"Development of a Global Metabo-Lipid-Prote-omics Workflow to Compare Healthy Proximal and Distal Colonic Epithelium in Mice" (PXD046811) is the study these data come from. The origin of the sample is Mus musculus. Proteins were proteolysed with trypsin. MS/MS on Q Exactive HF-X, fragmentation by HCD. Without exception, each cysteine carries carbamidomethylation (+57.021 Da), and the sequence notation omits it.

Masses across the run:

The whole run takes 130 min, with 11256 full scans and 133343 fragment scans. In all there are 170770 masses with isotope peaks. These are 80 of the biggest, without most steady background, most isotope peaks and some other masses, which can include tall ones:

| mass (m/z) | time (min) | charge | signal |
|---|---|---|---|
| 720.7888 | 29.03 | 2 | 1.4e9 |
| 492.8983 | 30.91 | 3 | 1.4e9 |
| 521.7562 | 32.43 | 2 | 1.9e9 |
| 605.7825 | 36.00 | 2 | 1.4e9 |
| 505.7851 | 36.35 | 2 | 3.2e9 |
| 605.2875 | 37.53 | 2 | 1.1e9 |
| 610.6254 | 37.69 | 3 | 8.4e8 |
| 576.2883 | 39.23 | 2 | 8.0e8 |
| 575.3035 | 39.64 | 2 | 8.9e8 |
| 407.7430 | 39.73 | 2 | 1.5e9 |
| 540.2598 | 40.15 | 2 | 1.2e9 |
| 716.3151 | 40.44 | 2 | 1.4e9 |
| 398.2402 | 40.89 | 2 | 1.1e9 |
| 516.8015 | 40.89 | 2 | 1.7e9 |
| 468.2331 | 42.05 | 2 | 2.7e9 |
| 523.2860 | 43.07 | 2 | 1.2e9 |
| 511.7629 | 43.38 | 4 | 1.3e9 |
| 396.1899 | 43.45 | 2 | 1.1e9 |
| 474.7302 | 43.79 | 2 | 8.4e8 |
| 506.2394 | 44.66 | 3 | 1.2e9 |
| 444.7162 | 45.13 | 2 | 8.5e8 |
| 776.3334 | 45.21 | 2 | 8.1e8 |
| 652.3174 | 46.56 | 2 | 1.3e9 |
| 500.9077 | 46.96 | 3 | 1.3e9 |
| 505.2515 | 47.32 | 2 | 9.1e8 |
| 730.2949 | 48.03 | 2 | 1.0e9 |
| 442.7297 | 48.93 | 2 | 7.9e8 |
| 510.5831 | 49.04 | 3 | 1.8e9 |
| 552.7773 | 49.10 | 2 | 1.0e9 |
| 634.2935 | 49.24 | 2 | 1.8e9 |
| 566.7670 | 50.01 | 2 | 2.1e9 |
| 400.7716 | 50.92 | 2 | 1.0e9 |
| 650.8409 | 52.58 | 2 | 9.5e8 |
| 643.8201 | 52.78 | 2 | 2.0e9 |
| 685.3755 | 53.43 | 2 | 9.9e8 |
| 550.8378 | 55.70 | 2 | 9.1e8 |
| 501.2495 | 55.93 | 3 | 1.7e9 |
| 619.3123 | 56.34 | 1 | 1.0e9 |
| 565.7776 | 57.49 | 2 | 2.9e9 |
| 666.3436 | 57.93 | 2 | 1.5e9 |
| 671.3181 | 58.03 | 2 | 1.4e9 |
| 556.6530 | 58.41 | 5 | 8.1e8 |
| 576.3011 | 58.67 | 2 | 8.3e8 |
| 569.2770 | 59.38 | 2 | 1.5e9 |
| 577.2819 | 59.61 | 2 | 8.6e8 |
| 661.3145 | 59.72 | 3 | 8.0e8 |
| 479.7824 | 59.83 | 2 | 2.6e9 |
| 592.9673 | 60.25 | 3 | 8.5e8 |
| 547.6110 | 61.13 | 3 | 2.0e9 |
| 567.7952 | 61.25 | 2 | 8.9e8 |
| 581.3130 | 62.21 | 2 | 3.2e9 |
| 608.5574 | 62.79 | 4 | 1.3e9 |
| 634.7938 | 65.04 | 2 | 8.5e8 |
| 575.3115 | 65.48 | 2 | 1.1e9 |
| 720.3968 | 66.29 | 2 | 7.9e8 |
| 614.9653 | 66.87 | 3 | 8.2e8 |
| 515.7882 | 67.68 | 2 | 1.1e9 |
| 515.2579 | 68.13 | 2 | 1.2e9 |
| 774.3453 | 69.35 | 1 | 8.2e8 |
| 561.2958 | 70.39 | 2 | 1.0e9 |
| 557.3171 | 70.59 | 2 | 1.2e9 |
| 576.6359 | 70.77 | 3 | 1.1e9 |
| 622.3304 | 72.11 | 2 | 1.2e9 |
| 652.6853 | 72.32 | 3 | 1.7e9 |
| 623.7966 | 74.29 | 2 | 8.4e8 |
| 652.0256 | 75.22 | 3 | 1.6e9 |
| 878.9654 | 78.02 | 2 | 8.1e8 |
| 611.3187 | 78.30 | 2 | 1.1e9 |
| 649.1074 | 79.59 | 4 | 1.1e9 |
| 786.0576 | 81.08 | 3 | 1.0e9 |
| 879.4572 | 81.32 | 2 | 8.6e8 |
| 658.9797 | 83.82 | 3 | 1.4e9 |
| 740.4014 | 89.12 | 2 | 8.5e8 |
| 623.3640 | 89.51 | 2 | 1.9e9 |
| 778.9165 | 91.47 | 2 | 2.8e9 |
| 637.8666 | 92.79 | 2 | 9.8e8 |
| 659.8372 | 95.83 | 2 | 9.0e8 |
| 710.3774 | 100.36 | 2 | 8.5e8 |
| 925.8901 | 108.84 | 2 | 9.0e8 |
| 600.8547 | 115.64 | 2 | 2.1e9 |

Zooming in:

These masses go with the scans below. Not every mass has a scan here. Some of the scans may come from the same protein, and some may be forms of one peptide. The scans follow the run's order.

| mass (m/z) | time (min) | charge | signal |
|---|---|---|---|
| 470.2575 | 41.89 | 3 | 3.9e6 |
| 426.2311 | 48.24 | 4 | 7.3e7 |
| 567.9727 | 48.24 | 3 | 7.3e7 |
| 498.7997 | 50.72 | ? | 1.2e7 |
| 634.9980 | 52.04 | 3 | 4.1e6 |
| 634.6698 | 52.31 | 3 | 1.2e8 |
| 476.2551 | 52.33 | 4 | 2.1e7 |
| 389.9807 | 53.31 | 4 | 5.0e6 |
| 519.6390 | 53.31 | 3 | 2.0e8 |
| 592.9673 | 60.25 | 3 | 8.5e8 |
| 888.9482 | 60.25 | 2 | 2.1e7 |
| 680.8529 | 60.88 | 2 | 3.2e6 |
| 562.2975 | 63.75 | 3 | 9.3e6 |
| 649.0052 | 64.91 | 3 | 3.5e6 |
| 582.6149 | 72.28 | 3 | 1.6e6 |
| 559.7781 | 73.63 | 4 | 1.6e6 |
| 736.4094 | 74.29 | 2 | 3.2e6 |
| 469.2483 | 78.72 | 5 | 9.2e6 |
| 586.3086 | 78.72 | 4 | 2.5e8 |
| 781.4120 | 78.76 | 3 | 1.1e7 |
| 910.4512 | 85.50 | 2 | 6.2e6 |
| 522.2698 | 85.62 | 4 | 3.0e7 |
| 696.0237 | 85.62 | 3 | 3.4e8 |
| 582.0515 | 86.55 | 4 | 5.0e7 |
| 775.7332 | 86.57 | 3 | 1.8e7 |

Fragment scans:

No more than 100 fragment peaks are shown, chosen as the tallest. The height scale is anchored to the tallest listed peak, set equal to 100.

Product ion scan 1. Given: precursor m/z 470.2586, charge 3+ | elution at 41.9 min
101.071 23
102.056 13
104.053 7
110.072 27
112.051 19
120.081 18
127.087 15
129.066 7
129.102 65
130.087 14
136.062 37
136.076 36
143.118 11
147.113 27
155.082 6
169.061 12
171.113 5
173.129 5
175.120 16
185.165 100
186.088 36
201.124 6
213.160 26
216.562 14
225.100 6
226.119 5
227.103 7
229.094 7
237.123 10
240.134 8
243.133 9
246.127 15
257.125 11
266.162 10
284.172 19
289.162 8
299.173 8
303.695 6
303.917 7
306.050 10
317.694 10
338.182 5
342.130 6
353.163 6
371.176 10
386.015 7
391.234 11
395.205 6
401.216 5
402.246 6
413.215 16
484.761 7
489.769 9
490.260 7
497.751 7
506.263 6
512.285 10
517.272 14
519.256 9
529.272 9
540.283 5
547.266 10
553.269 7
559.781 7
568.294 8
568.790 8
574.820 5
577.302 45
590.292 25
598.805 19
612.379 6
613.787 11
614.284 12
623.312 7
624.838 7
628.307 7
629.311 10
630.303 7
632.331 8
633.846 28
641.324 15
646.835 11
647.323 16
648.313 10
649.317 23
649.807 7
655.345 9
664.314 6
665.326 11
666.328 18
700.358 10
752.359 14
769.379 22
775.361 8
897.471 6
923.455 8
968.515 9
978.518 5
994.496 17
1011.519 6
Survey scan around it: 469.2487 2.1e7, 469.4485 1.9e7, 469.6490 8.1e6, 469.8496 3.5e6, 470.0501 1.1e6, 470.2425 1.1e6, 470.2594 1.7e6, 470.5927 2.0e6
Peak labels: y1 +K 147.113, y2 +H 284.172, y3 +E 413.215, y4 +V 512.285, y5 +E 641.324, y6 +Q 769.379, y8 +AK(+43.01) 1011.519, y8^2 506.263, y10^2 +GQ 598.805, y11^2 +L 655.345, b2 +VL 213.160, b8 897.471, y1-18 129.102, y1-17 130.087, y2-18 266.162, y3-18 395.205, y5-18 623.312, y6-17 752.359, y7-17 923.455, y8-17 994.496, y8-17^2 497.751, y10-17^2 590.292, y11-17^2 646.835, b9-18^2 489.769, b9-17^2 490.260, a2 185.165, int(GQA) 257.125, int(LGQ) 299.173, Q immonium 101.071, E immonium 102.056, H immonium 110.072
Leading candidate: VLGQAK(+43.01)QEVEHK (weak) or (+43.01)-VLGQAKQEVEHK (very weak)

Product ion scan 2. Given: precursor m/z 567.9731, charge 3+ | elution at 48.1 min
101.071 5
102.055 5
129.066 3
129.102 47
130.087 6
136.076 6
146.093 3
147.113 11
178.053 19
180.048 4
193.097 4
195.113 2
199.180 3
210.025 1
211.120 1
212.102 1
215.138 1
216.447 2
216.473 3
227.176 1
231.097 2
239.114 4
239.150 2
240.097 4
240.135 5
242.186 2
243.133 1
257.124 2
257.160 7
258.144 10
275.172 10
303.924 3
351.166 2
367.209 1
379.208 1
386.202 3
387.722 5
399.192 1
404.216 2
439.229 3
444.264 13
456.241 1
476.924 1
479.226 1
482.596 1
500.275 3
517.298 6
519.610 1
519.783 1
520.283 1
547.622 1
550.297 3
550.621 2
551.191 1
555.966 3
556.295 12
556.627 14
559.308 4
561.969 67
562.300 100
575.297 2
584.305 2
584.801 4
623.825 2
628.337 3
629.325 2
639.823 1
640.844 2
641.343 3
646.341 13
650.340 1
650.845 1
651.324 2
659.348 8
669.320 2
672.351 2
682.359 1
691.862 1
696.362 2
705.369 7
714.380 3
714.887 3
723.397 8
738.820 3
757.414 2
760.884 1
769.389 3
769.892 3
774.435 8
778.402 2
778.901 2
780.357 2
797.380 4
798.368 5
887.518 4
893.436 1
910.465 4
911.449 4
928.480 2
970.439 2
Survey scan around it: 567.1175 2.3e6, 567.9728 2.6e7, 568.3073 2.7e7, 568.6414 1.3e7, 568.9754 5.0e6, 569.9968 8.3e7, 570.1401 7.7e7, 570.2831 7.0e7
Peak labels: y1 +K 147.113, y2 +Q 275.172, y3 +E 404.216, y4 +L 517.298, y5 +E 646.341, y6 +K 774.435, y6^2 387.722, y7 +L 887.518, y7^2 444.264, y9^2 +TE 559.308, y10^2 +E 623.825, y11^2 +A 659.348, y12^2 +K 723.397, b2 +QQ 257.124, b8 928.480, b12^2 714.380, b13^2 +Q 778.402, y1-18 129.102, y1-17 130.087, y2-18 257.160, y2-17 258.144, y3-18 386.202, y4-17 500.275, y5-18 628.337, y6-17 757.414, y6-17^2 379.208, y11-18^2 650.340, y12-17^2 714.887, b2-18 239.114, b2-17 240.097, b3-18 367.209, b4-17 439.229, b6-17 669.320, b7-18 797.380, b7-17 798.368, b7-18^2 399.192, b8-18 910.465, b8-17 911.449, b9-18^2 519.783, b10-18^2 584.305, b10-17^2 584.801, b11-18^2 640.844, b11-17^2 641.343, b12-18^2 705.369, b13-18^2 769.389, b13-17^2 769.892, a1 101.071, precursor-18^3 561.969, precursor-17^3 562.300, int(EL-28) 215.138, int(ET) 231.097, int(LK) 242.186, int(EL) 243.133, E immonium 102.055, b9-18^2+i 520.283, y11-18^2+i 650.845, b13^2+i 778.901
Leading candidate: QQKAETELKELEQK (very strong)

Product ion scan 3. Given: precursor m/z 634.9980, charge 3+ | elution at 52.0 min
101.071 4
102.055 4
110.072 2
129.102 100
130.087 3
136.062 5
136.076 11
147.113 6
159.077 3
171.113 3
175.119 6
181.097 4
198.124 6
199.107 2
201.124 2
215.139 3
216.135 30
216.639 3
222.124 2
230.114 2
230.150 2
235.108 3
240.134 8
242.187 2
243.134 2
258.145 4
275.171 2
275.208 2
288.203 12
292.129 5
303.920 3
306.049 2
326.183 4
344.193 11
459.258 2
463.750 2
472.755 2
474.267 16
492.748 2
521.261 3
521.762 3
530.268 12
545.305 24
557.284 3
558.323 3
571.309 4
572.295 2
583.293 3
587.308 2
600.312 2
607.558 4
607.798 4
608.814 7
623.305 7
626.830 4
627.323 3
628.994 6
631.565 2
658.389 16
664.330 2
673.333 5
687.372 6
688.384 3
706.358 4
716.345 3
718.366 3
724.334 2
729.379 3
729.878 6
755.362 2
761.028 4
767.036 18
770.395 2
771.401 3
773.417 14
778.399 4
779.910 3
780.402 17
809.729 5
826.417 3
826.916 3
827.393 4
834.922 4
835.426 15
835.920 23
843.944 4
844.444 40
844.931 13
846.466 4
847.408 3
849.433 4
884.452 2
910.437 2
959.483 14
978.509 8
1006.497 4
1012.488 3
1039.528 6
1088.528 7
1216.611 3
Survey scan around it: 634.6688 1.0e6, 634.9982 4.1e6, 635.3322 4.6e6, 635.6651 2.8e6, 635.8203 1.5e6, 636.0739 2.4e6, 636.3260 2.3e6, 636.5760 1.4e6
Peak labels: y1 +R 175.119, y2 +L 288.203, y4 +GE 474.267, y5 +A 545.305, y6 +L 658.389, y7 +D 773.417, y8 +A 844.444, y9 +N(+0.98) 959.483, y10 +E 1088.528, y11 +K 1216.611, y11^2 608.814, y12^2 +E 673.333, y13^2 +L 729.878, y14^2 +T 780.402, b2 +SK 216.135, b3 +Q 344.193, b5 +TL 558.323, b6 +E 687.372, b8^2 +KE 472.755, b9^2 +N(+0.98) 530.268, b11^2 +AD 623.305, y12-18^2 664.330, y14-18^2 771.401, y15-18^2 835.426, y15-17^2 835.920, b2-18 198.124, b2-17 199.107, b3-18 326.183, b8-18^2 463.750, b9-18^2 521.261, b9-17^2 521.762, b10-17^2 557.284, b13-18^2 706.358, precursor-18^3 628.994, int(TL) 215.139, int(QT) 230.114, int(EK-28) 230.150, int(EK-18) 240.134, int(LE) 243.134, int(EK) 258.145, Q immonium 101.071, E immonium 102.055
Leading candidate: SKQTLEKEN(+0.98)ADLAGELR (very strong)

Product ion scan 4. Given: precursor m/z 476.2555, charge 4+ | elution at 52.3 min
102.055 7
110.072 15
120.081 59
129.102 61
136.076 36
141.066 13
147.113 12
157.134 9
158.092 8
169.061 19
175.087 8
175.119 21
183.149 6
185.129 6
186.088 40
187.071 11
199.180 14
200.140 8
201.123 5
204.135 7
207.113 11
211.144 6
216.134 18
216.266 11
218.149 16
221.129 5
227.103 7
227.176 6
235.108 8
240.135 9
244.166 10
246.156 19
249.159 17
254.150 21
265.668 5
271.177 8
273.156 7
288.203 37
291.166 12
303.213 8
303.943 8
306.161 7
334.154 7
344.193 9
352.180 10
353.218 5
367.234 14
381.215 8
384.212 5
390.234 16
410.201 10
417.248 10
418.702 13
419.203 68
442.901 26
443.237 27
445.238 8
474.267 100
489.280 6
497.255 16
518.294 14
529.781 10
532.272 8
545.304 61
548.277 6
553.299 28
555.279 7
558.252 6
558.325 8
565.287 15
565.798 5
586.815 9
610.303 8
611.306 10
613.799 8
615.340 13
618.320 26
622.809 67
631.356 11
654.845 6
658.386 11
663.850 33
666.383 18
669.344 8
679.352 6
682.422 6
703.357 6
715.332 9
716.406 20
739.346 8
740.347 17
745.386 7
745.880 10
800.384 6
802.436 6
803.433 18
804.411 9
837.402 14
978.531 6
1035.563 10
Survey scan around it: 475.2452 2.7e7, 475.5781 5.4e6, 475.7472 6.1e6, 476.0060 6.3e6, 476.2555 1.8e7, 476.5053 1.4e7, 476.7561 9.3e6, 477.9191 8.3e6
Against scan 3, the neutral mass is about 0.98 Da lighter. Recurring here: that scan's b2, b3, b5, y1, y2, y4, y5 and y6. Moved by the same mass, divided by the ion's charge: that scan's b9^2 to 529.781, b11^2 to 622.809.
Peak labels: y1 +R 175.119, y2 +L 288.203, y3 +E 417.248, y4 +G 474.267, y5 +A 545.304, y5^2 273.156, y6 +L 658.386, b2 +SK 216.134, b3 +Q 344.193, b4 +T 445.238, b5 +L 558.325, b9^2 529.781, b11^2 +AD 622.809, b12^2 +L 679.352, y1-17 158.092, y2-17 271.177, b11-18^2 613.799, E immonium 102.055
Leading candidate: SKQTLEKENADLAGELR (very strong)

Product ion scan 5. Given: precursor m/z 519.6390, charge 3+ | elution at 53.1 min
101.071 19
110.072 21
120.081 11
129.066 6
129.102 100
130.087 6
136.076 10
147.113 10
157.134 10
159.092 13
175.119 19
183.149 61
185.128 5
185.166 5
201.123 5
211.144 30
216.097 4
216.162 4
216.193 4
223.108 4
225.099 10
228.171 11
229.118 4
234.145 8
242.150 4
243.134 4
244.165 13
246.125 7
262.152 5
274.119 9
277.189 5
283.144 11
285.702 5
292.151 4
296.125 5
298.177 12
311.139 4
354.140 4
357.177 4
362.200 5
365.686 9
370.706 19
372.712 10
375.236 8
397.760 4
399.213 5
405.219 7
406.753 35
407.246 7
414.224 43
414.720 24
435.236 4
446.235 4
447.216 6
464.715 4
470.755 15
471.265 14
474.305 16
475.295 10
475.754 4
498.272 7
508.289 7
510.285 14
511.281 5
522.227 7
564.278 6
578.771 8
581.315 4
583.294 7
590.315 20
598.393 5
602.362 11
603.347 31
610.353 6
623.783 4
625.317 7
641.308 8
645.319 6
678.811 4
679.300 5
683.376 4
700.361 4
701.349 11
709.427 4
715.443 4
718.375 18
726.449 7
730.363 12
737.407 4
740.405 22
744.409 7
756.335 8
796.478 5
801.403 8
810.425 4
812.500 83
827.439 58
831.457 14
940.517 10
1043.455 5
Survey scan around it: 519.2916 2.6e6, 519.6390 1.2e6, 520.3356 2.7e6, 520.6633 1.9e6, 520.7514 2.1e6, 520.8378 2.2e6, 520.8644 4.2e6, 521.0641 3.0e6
Peak labels: y1 +K 147.113, y2 +S 234.145, y3 +Q 362.200, y5 +DL 590.315, y6 +Q 718.375, y7 +L 831.457, b2^2 +KK 129.102, b5 +LEV 598.393, b6 +Q 726.449, y1-17 130.087, y6-18 700.361, y6-17 701.349, b6-17 709.427, Q immonium 101.071
Leading candidate: KKLEVQLQDLQSK (very strong)

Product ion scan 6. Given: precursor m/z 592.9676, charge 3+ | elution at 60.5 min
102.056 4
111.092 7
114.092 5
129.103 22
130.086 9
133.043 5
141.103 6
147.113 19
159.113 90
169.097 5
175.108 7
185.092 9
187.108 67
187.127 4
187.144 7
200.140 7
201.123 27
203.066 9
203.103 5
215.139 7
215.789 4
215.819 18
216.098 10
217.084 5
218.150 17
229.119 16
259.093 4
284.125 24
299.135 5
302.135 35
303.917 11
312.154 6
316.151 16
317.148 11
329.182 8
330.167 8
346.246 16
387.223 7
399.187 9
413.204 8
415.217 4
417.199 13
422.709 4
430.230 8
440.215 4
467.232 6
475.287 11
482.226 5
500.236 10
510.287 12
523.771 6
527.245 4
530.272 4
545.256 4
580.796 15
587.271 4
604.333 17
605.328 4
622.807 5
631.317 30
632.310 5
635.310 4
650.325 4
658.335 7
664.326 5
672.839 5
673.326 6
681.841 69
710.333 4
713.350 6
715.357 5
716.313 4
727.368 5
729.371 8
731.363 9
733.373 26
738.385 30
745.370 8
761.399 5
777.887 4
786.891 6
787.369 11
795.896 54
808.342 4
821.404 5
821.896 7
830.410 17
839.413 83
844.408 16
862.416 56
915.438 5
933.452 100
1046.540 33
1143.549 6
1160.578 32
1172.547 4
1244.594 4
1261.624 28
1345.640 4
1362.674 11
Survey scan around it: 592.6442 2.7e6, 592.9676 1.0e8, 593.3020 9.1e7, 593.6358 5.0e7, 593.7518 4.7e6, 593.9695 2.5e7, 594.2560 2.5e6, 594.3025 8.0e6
Peak labels: y1 +K 147.113, y2 +A 218.150, y3 +K 346.246, y4 +E 475.287, y5 +E 604.333, y6 +E 733.373, y7 +E 862.416, y8 +A 933.452, y8^2 467.232, y9 +L 1046.540, y9^2 523.771, y10 +N 1160.578, y10^2 580.796, y11 +T 1261.624, y11^2 631.317, y12 +T 1362.674, y12^2 681.841, y13^2 +L 738.385, y14^2 +D 795.896, y15^2 +S 839.413, b2 +VS 187.108, b3 +D 302.135, b4 +L 415.217, b7 +TTN 731.363, y1-18 129.103, y1-17 130.086, y2-18 200.140, y2-17 201.123, y6-18 715.357, y7-18 844.408, y7-18^2 422.709, y8-18 915.438, y10-17 1143.549, y11-17 1244.594, y11-17^2 622.807, y12-17 1345.640, y12-18^2 672.839, y12-17^2 673.326, y13-18^2 729.371, y14-18^2 786.891, y15-18^2 830.410, b2-18 169.097, b3-18 284.125, b7-18 713.350, a2 159.113, a4 387.223, int(TT-28) 175.108, int(TT-18) 185.092, int(LT-28) 187.144, int(SD) 203.066, int(TT) 203.103, int(LT) 215.139, int(TN) 216.098, int(DL) 229.119, int(EE) 259.093, int(TTN-18) 299.135, int(DLT-18) 312.154, int(SDL) 316.151, int(TTN) 317.148, int(TNL) 329.182, int(DLT) 330.167, int(SDLT) 417.199, int(LTTN) 430.230, E immonium 102.056
Leading candidate: VSDLTTNLAEEEEKAK (very strong)

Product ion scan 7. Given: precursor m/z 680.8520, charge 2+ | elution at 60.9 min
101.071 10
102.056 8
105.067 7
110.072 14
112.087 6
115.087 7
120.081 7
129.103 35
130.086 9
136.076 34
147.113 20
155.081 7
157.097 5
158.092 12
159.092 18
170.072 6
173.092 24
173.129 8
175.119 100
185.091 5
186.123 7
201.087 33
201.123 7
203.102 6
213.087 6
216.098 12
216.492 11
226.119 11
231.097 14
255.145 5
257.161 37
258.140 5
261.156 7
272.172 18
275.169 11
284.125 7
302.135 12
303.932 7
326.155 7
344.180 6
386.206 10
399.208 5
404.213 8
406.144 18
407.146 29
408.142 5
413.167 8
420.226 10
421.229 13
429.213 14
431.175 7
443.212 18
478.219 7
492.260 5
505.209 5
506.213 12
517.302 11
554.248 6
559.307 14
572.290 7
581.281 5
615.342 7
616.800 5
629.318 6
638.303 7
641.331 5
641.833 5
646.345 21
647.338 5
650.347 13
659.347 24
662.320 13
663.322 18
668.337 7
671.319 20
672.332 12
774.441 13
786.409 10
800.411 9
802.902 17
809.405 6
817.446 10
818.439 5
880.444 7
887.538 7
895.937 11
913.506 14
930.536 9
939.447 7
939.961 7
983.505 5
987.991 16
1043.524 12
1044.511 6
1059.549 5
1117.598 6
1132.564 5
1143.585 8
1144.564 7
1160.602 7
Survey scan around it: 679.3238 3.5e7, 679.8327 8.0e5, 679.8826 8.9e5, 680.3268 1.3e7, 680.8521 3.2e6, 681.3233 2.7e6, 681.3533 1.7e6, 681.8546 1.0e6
Against scan 2, the neutral mass is about 341.21 Da lighter. The peaks in common include scan 2's y1, y2, y3, y4 and y5.
Peak labels: y1 +K 147.113, y2 +Q 275.169, y3 +E 404.213, y4 +L 517.302, y5 +E 646.345, y6 +K(+43.01) 817.446, y7 +L 930.536, y8 +E 1059.549, y9 +T 1160.602, b2 +AE 201.087, b3 +T 302.135, b4 +E 431.175, y1-18 129.103, y1-17 130.086, y2-18 257.161, y2-17 258.140, y3-18 386.206, y5-17 629.318, y6-17 800.411, y7-17 913.506, y9-17 1143.585, y9-17^2 572.290, b3-18 284.125, b4-18 413.167, a2 173.092, precursor-17^2 672.332, int(TEL) 344.180, Q immonium 101.071, E immonium 102.056
Leading candidate: AETELK(+43.01)ELEQK (strong)

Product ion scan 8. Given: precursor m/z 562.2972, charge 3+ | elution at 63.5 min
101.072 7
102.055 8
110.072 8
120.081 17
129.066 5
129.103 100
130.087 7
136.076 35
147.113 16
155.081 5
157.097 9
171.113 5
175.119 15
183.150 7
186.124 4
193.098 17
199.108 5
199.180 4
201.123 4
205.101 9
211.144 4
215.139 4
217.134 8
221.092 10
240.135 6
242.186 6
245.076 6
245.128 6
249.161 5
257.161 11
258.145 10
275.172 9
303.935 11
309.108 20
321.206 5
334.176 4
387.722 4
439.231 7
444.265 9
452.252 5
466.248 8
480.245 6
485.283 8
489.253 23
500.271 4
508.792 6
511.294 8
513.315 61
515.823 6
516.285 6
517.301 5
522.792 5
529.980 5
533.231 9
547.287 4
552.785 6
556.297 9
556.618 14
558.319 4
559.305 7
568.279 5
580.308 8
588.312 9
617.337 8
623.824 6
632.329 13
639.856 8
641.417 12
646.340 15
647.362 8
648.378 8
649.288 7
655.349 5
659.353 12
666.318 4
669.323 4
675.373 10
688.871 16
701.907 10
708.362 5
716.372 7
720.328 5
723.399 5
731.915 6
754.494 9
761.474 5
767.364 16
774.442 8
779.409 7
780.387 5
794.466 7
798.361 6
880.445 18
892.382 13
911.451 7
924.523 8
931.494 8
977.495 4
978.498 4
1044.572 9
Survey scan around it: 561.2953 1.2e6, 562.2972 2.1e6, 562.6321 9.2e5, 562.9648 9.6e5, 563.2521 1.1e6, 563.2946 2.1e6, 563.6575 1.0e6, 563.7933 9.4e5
Against scan 2, this peptide measures about 17.03 Da lighter. Recurring here: that scan's y5, y6, y6^2, y7^2, y9^2, y10^2, y11^2 and y12^2. Shifted by that mass: scan 2's b8 to 911.451.
Peak labels: y1 +K 147.113, y2 +Q 275.172, y4 +LE 517.301, y5 +E 646.340, y6 +K 774.442, y6^2 387.722, y7^2 +L 444.265, y8^2 +E 508.792, y9^2 +T 559.305, y10^2 +E 623.824, y11^2 +A 659.353, y12^2 +K 723.399, b4 439.231, b5 +E 568.279, b6 +T 669.323, b7 +E 798.361, b8 +L 911.451, y1-18 129.103, y1-17 130.087, y2-18 257.161, y2-17 258.145, y4-17 500.271, b11-18^2 632.329, precursor-18^3 556.297, precursor-17^3 556.618, Q immonium 101.072, E immonium 102.055
Leading candidate: (-17.03)-QQKAETELKELEQK (very strong)

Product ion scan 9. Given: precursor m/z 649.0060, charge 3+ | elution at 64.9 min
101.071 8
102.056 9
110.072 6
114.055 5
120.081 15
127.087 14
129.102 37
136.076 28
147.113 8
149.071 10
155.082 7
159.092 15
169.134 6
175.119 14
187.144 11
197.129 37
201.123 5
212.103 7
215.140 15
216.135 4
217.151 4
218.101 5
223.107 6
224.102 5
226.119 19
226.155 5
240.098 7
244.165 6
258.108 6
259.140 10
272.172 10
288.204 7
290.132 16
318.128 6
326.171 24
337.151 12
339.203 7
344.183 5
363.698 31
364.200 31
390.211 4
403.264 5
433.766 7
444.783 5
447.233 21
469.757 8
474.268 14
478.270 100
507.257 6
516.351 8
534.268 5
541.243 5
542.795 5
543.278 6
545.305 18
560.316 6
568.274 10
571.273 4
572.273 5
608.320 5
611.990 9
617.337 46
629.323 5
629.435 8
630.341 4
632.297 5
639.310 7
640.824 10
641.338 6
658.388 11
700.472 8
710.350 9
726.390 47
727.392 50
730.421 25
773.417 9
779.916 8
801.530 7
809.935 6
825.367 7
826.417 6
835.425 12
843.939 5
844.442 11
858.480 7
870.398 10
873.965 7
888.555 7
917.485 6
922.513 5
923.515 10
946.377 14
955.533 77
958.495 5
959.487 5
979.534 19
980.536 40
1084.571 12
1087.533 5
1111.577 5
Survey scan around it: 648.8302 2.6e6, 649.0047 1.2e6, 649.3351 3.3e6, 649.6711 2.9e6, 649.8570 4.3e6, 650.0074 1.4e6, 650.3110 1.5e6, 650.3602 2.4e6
Peak labels: y1 +R 175.119, y2 +L 288.204, y4 +GE 474.268, y5 +A 545.305, y6 +L 658.388, y7 +D 773.417, y9 +NA 958.495, y10 +E 1087.533, y11^2 +K 608.320, y14^2 +TLE 779.916, y15^2 +Q 843.939, b2 +SK(+43.01) 259.140, y15-17^2 835.425, Q immonium 101.071, E immonium 102.056
Leading candidate: SK(+43.01)QTLEKENADLAGELR (very weak) or (+43.01)-SKQTLEKENADLAGELR (very weak)

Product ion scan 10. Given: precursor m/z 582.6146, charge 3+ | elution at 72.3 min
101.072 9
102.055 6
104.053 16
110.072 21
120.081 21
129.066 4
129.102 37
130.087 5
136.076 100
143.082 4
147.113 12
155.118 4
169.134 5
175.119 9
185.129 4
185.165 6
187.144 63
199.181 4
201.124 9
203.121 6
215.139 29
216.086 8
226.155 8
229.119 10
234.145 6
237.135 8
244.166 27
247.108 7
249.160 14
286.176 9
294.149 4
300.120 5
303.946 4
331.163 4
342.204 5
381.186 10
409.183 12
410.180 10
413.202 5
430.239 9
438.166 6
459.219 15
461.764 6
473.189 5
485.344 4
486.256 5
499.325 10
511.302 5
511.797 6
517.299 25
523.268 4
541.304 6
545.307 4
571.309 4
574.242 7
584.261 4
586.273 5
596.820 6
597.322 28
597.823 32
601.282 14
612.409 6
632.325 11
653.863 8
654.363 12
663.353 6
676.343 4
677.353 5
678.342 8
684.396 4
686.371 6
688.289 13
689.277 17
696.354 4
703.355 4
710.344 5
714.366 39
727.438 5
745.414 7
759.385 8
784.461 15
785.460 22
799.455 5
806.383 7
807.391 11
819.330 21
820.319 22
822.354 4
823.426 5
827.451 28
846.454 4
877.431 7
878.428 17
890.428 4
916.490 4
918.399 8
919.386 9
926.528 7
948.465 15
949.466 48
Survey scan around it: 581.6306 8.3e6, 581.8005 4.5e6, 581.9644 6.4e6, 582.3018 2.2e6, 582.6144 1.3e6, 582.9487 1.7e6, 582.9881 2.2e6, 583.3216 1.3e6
Peak labels: y1 +K 147.113, y2 +S 234.145, y3 +N(-17.03) 331.163, y4 +Q 459.219, y5 +D 574.242, y6 +D 689.277, y7 +M 820.319, y8 +V 919.386, b4 486.256, b5 +D 601.282, b6 +I 714.366, b7 +L 827.451, b8 +V 926.528, y1-18 129.102, y1-17 130.087, b5-17 584.261, b6-18 696.354, a6 686.371, a7 799.455, Q immonium 101.072, E immonium 102.055, M immonium 104.053
Leading candidate: KLEDDILVMDDQN(-17.03)SK (weak) or KLEDDILVMDDQ(-17.03)NSK (very weak)

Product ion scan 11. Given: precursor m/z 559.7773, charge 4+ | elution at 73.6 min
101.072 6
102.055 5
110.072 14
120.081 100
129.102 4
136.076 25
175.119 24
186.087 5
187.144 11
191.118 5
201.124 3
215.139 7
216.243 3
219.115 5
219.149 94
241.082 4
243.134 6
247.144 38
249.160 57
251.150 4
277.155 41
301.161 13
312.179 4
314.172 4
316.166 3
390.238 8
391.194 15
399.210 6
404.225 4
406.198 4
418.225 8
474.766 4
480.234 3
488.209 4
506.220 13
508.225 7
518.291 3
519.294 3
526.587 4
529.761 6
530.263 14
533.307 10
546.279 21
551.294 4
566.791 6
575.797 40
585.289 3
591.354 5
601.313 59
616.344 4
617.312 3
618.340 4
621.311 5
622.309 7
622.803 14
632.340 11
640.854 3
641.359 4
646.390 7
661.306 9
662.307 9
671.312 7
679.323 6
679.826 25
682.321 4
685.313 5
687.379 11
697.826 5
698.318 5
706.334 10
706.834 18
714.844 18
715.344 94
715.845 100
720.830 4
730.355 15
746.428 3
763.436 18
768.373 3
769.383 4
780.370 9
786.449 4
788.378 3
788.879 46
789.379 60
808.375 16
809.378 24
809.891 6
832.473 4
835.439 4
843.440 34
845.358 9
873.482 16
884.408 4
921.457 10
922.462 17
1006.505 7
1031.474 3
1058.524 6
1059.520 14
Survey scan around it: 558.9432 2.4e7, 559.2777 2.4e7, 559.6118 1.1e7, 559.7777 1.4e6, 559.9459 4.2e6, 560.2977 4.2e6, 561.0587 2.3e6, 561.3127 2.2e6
Peak labels: y1 +R 175.119, y3 +SE 391.194, y4 +D 506.220, y7 +ED(-18.01)L 845.358, b5 641.359, b7 +GH 835.439, b7^2 418.225, b8^2 +I 474.766, b9^2 +S 518.291, b10^2 +D 575.797, b11^2 +L 632.340, b18^2 1031.474, y4-18 488.209, y6-18 698.318, b3-18^2 191.118, b5-18^2 312.179, b10-18^2 566.791, Q immonium 101.072, E immonium 102.055, H immonium 110.072
Leading candidate: IRELEGHISDLQED(-18.01)LDSER (very weak) or IRELEGHISDLQE(-18.01)DLDSER (very weak)

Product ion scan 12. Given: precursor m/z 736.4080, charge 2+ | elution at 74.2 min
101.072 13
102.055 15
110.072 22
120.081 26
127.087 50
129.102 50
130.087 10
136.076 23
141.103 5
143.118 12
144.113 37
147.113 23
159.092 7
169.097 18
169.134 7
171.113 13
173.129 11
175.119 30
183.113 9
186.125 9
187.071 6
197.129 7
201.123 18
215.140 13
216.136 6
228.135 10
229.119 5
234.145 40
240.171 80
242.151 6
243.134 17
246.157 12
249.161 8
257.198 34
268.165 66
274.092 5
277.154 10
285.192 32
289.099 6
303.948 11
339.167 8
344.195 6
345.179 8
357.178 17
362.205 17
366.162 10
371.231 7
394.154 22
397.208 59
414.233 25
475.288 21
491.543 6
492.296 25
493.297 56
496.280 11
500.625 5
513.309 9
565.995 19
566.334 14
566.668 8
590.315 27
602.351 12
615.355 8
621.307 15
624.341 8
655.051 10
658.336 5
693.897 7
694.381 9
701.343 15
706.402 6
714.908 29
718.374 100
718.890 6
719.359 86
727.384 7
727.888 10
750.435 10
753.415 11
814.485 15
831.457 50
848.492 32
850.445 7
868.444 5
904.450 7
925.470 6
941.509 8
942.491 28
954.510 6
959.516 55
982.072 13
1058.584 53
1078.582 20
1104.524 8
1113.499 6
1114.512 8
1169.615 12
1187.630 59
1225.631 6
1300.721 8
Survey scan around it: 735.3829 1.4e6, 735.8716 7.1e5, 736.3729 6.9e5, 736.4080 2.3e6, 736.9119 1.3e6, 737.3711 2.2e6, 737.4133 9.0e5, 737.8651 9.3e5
Relative to scan 5, this peptide measures about 85.09 Da lighter. The peaks in common include that scan's y1, y2, y3, y5, y6 and y7. Moved by the same mass: scan 5's b5 to 513.309 (b4 here).
Peak labels: y1 +K 147.113, y2 +S 234.145, y3 +Q 362.205, y4 +L 475.288, y5 +D 590.315, y6 +Q 718.374, y7 +L 831.457, y8 +Q 959.516, y9 +V 1058.584, y10 +E 1187.630, y11 +L 1300.721, b2 +K(+43.01)L 285.192, b3 +E 414.233, b4 +V 513.309, y1-18 129.102, y1-17 130.087, y2-18 216.136, y3-18 344.195, y3-17 345.179, y6-17 701.343, y8-18 941.509, y8-17 942.491, y10-18 1169.615, b2-17 268.165, b3-17 397.208, b4-17 496.280, b5-17 624.341, a1 144.113, a2 257.198, int(EV-28) 201.123, int(LE-28) 215.140, int(VQ) 228.135, int(EV) 229.119, int(QL) 242.151, int(LE) 243.134, int(EVQ-18) 339.167, int(EVQ) 357.178, Q immonium 101.072, E immonium 102.055
Leading candidate: K(+43.01)LEVQLQDLQSK (strong)

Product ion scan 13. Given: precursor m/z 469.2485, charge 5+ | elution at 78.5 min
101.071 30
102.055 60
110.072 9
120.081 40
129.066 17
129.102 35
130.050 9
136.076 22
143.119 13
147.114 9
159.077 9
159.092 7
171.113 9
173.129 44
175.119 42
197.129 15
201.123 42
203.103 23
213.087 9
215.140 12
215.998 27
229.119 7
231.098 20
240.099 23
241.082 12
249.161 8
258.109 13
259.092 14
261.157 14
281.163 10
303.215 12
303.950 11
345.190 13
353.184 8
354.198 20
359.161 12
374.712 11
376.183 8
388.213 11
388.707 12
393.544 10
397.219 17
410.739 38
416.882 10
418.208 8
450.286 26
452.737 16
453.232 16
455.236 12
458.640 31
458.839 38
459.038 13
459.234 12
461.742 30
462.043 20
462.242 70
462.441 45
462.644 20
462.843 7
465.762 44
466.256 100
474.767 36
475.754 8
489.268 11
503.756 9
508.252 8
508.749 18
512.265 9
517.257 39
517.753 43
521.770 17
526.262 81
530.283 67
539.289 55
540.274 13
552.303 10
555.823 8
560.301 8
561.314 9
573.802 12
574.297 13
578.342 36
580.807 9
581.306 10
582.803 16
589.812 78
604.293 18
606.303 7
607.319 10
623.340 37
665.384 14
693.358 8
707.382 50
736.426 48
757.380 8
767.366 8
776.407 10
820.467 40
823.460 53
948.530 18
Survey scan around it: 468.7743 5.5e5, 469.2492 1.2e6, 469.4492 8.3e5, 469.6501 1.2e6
Peak labels: y1 +R 175.119, y2 +K 303.215, y3 +F 450.286, y4 +Q 578.342, y5 +E 707.382, y5^2 354.198, y6 +L 820.467, y6^2 410.739, y7 +Q 948.530, y7^2 474.767, y8^2 +E 539.289, y9^2 +T 589.812, y9^3 393.544, b7^2 397.219, b8^2 +E 461.742, b9^2 +E 526.262, b10^2 +L 582.803, b13^3 +TEQ 508.252, y4-17 561.314, y4-17^2 281.163, y5-18^2 345.190, y7-18^2 465.762, y7-17^2 466.256, y8-18^2 530.283, y9-18^2 580.807, y9-17^2 581.306, b2-18^2 120.081, b5-17 606.303, b7-17 776.407, b7-18^2 388.213, b7-17^2 388.707, b8-18^2 452.737, b8-17^2 453.232, b9-17^2 517.753, b10-18^2 573.802, b10-17^2 574.297, a1 101.071, int(AV-28) 143.119, int(AV) 171.113, int(LT-18) 197.129, int(VE-28) 201.123, int(TE-28) 203.103, int(TE-18) 213.087, int(LT) 215.140, int(VE) 229.119, int(TE) 231.098, int(EQ-18) 240.099, int(EE-18) 241.082, int(EQ) 258.109, int(EE) 259.092, E immonium 102.055, H immonium 110.072
Leading candidate: QKHTQAVEELTEQLEQFKR (very strong)

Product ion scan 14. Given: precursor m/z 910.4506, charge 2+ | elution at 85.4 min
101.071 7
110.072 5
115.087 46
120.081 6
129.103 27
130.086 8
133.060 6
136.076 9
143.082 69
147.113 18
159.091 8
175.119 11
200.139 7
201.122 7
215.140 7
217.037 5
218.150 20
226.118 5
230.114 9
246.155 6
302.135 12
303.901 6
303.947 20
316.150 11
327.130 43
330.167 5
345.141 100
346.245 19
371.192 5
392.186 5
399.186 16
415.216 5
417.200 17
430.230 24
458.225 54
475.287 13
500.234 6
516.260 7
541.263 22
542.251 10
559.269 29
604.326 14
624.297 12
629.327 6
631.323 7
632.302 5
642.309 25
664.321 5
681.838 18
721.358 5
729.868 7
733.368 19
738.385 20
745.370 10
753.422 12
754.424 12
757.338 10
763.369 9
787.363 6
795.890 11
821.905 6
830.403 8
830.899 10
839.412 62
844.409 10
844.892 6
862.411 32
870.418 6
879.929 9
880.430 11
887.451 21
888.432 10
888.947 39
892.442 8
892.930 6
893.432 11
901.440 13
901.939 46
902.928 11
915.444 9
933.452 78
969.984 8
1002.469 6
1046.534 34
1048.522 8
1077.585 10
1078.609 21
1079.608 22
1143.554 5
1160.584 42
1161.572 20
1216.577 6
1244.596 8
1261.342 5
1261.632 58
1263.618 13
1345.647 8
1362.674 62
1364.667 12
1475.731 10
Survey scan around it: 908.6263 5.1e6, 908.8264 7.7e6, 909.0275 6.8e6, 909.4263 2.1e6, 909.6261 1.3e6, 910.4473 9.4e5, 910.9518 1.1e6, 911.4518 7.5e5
Relative to scan 6, this peptide measures about 43.01 Da heavier. The peaks in common include that scan's y10, y11, y11^2, y12, y12^2, y13^2, y14^2 and y15^2. Moved by the same mass: scan 6's b2 to 230.114, b3 to 345.141, b4 to 458.225.
Peak labels: y1 +K 147.113, y2 +A 218.150, y3 +K 346.245, y4 +E 475.287, y5 +E 604.326, y6 +E 733.368, y7 +E 862.411, y8 +A 933.452, y9 +L 1046.534, y10 +N 1160.584, y11 +T 1261.632, y11^2 631.323, y12 +T 1362.674, y12^2 681.838, y13^2 +L 738.385, y14^2 +D 795.890, y15^2 +S 839.412, b1 +(+43.01)-V 143.082, b2 +S 230.114, b3 +D 345.141, b4 +L 458.225, b5 +T 559.269, b8 +TNL 887.451, b11 +AEE 1216.577, y1-18 129.103, y1-17 130.086, y2-18 200.139, y2-17 201.122, y7-18 844.409, y8-18 915.444, y10-17 1143.554, y11-17 1244.596, y12-17 1345.647, y13-17^2 729.868, y15-18^2 830.403, y15-17^2 830.899, b3-18 327.130, b5-18 541.263, b6-18 642.309, b7-17 757.338, b8-17 870.418, a1 115.087, a4 430.230, precursor-18^2 901.440, precursor-17^2 901.939, int(LT) 215.140, int(SDL) 316.150, int(DLT) 330.167, int(SDLT) 417.200
Leading candidate: (+43.01)-VSDLTTNLAEEEEKAK (strong)

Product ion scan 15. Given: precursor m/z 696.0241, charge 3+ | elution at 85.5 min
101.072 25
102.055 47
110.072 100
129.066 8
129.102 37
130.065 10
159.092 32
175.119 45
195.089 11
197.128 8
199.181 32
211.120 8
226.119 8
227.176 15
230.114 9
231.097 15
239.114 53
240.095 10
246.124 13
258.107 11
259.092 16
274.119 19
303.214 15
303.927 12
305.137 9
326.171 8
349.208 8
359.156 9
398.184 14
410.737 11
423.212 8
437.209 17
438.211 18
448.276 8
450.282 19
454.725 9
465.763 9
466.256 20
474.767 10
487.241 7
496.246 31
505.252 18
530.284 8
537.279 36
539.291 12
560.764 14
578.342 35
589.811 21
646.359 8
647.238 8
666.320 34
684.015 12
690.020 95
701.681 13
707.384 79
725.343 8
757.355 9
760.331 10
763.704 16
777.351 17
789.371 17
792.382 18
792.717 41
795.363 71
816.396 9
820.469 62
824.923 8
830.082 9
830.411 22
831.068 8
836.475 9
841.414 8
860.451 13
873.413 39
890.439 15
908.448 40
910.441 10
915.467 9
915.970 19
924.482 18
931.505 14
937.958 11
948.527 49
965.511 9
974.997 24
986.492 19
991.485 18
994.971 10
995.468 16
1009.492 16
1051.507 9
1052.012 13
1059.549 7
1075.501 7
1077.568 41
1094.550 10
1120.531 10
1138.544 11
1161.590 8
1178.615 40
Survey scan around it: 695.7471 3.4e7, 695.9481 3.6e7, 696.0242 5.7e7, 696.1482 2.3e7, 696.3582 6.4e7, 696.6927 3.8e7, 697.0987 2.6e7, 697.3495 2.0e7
Compared with scan 13, the neutral mass is about 256.16 Da lighter. Recurring here: that scan's y4, y5, y6, y6^2, y7, y7^2, y8^2 and y9^2. Moved by the same mass, divided by the ion's charge: that scan's b9^2 to 398.184 (b7^2 here), b10^2 to 454.725 (b8^2 here).
Peak labels: y1 +R 175.119, y2 +K 303.214, y3 +F 450.282, y4 +Q 578.342, y5 +E 707.384, y6 +L 820.469, y6^2 410.737, y7 +Q 948.527, y7^2 474.767, y8 +E 1077.568, y8^2 539.291, y9 +T 1178.615, y9^2 589.811, y10^2 +L 646.359, y13^2 +VEE 824.923, y14^2 +A 860.451, y15^2 +Q 924.482, y16^2 +T 974.997, b2 +HT 239.114, b4 +QA 438.211, b5 +V 537.279, b6 +E 666.320, b7 +E 795.363, b7^2 398.184, b8 +L 908.448, b8^2 454.725, b9 +T 1009.492, b9^2 505.252, b10 +E 1138.544, y7-17 931.505, y7-18^2 465.763, y7-17^2 466.256, y8-18 1059.549, y8-18^2 530.284, y9-17 1161.590, y15-18^2 915.467, y15-17^2 915.970, b7-18 777.351, b8-18 890.439, b9-18 991.485, b9-18^2 496.246, b10-18 1120.531, b10-18^2 560.764, a2 211.120, precursor-18^3 690.020, int(TQ) 230.114, int(TE) 231.097, int(EQ) 258.107, int(EE) 259.092, int(TEQ) 359.156, Q immonium 101.072, E immonium 102.055, H immonium 110.072
Leading candidate: HTQAVEELTEQLEQFKR (very strong)

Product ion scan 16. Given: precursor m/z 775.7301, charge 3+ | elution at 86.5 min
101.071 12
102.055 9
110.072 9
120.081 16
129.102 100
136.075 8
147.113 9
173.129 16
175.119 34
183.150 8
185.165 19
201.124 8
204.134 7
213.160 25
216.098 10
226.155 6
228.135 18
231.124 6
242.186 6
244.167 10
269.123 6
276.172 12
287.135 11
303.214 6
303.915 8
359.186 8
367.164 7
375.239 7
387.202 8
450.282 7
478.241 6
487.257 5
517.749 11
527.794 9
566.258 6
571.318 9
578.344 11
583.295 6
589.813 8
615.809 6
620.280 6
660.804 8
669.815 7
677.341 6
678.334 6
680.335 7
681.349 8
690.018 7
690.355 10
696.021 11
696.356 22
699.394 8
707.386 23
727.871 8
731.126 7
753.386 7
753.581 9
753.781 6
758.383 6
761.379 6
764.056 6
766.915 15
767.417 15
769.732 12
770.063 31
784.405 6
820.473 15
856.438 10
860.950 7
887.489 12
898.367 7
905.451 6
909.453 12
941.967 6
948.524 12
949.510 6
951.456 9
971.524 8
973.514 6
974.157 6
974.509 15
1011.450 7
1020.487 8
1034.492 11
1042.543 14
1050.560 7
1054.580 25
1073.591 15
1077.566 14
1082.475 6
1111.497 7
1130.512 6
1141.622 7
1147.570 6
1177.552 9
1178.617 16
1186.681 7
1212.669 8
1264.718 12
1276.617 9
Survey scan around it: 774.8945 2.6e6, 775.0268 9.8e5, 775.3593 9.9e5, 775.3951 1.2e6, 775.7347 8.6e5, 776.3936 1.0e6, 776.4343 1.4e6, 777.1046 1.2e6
Against scan 13, this peptide measures about 17.04 Da lighter. The peaks in common include scan 13's y1, y2, y3, y4, y5, y6, y7 and y9^2. Shifted by that mass, divided by the ion's charge: that scan's b9^2 to 517.749.
Peak labels: y1 +R 175.119, y2 +K 303.214, y3 +F 450.282, y4 +Q 578.344, y5 +E 707.386, y6 +L 820.473, y7 +Q 948.524, y8 +E 1077.566, y9 +T 1178.617, y9^2 589.813, y17^3 696.021, b4 478.241, b6 +QA 677.341, b8 +VE 905.451, b9 +E 1034.492, b9^2 517.749, b10 +L 1147.570, y5-17 690.355, b3-18 359.186, b11-18^2 615.809, b12-18^2 680.335, precursor-18^3 769.732, precursor-17^3 770.063, Q immonium 101.071, E immonium 102.055, H immonium 110.072, F immonium 120.081, y17^3+i 696.356
Leading candidate: (-17.03)-QKHTQAVEELTEQLEQFKR (very strong)

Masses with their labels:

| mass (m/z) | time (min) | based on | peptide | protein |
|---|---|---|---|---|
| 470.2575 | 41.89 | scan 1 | VLGQAK(+43.01)QEVEHK (site uncertain) | Myh11 |
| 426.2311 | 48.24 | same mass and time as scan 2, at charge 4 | QQKAETELKELEQK | Myh11 |
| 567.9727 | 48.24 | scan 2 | QQKAETELKELEQK | Myh11 |
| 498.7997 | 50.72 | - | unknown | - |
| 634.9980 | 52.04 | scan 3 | SKQTLEKEN(+0.98)ADLAGELR | Myh11 |
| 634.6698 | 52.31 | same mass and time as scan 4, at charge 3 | SKQTLEKENADLAGELR | Myh11 |
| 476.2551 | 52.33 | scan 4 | SKQTLEKENADLAGELR | Myh11 |
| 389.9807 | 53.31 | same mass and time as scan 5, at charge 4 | KKLEVQLQDLQSK | Myh11 |
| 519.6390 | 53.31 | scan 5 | KKLEVQLQDLQSK | Myh11 |
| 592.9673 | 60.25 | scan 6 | VSDLTTNLAEEEEKAK | Myh11 |
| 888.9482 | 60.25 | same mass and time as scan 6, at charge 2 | VSDLTTNLAEEEEKAK | Myh11 |
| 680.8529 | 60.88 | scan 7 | AETELK(+43.01)ELEQK | Myh11 |
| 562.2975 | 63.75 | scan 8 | (-17.03)-QQKAETELKELEQK | Myh11 |
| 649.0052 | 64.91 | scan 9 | SK(+43.01)QTLEKENADLAGELR (only a guess) | Myh11, if the peptide is right |
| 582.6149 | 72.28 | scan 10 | KLEDDILVMDDQN(-17.03)SK (only a guess) | Myh11, if the peptide is right |
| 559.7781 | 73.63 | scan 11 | IRELEGHISDLQED(-18.01)LDSER (only a guess) | Myh11, if the peptide is right |
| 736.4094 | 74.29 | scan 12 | K(+43.01)LEVQLQDLQSK | Myh11 |
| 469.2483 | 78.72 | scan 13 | QKHTQAVEELTEQLEQFKR | Myh11 |
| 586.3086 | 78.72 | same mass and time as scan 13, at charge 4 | QKHTQAVEELTEQLEQFKR | Myh11 |
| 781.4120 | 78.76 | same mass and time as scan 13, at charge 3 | QKHTQAVEELTEQLEQFKR | Myh11 |
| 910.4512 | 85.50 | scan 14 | (+43.01)-VSDLTTNLAEEEEKAK | Myh11 |
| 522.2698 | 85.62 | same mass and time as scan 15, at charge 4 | HTQAVEELTEQLEQFKR | Myh11 |
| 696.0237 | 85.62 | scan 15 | HTQAVEELTEQLEQFKR | Myh11 |
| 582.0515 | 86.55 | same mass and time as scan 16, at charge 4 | (-17.03)-QKHTQAVEELTEQLEQFKR | Myh11 |
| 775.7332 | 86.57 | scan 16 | (-17.03)-QKHTQAVEELTEQLEQFKR | Myh11 |

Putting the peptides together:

- Scans 1, 2, 3, 4, 5, 6, 7, 8, 12, 13, 14, 15 and 16: 9 peptides of Myosin-11 (Myh11, O08638). These scans cover residues 868-881, 1008-1023, 1199-1217, 1225-1253 and 1255-1267 of its 1972 residues. Scans 9, 10 and 11 may belong here too.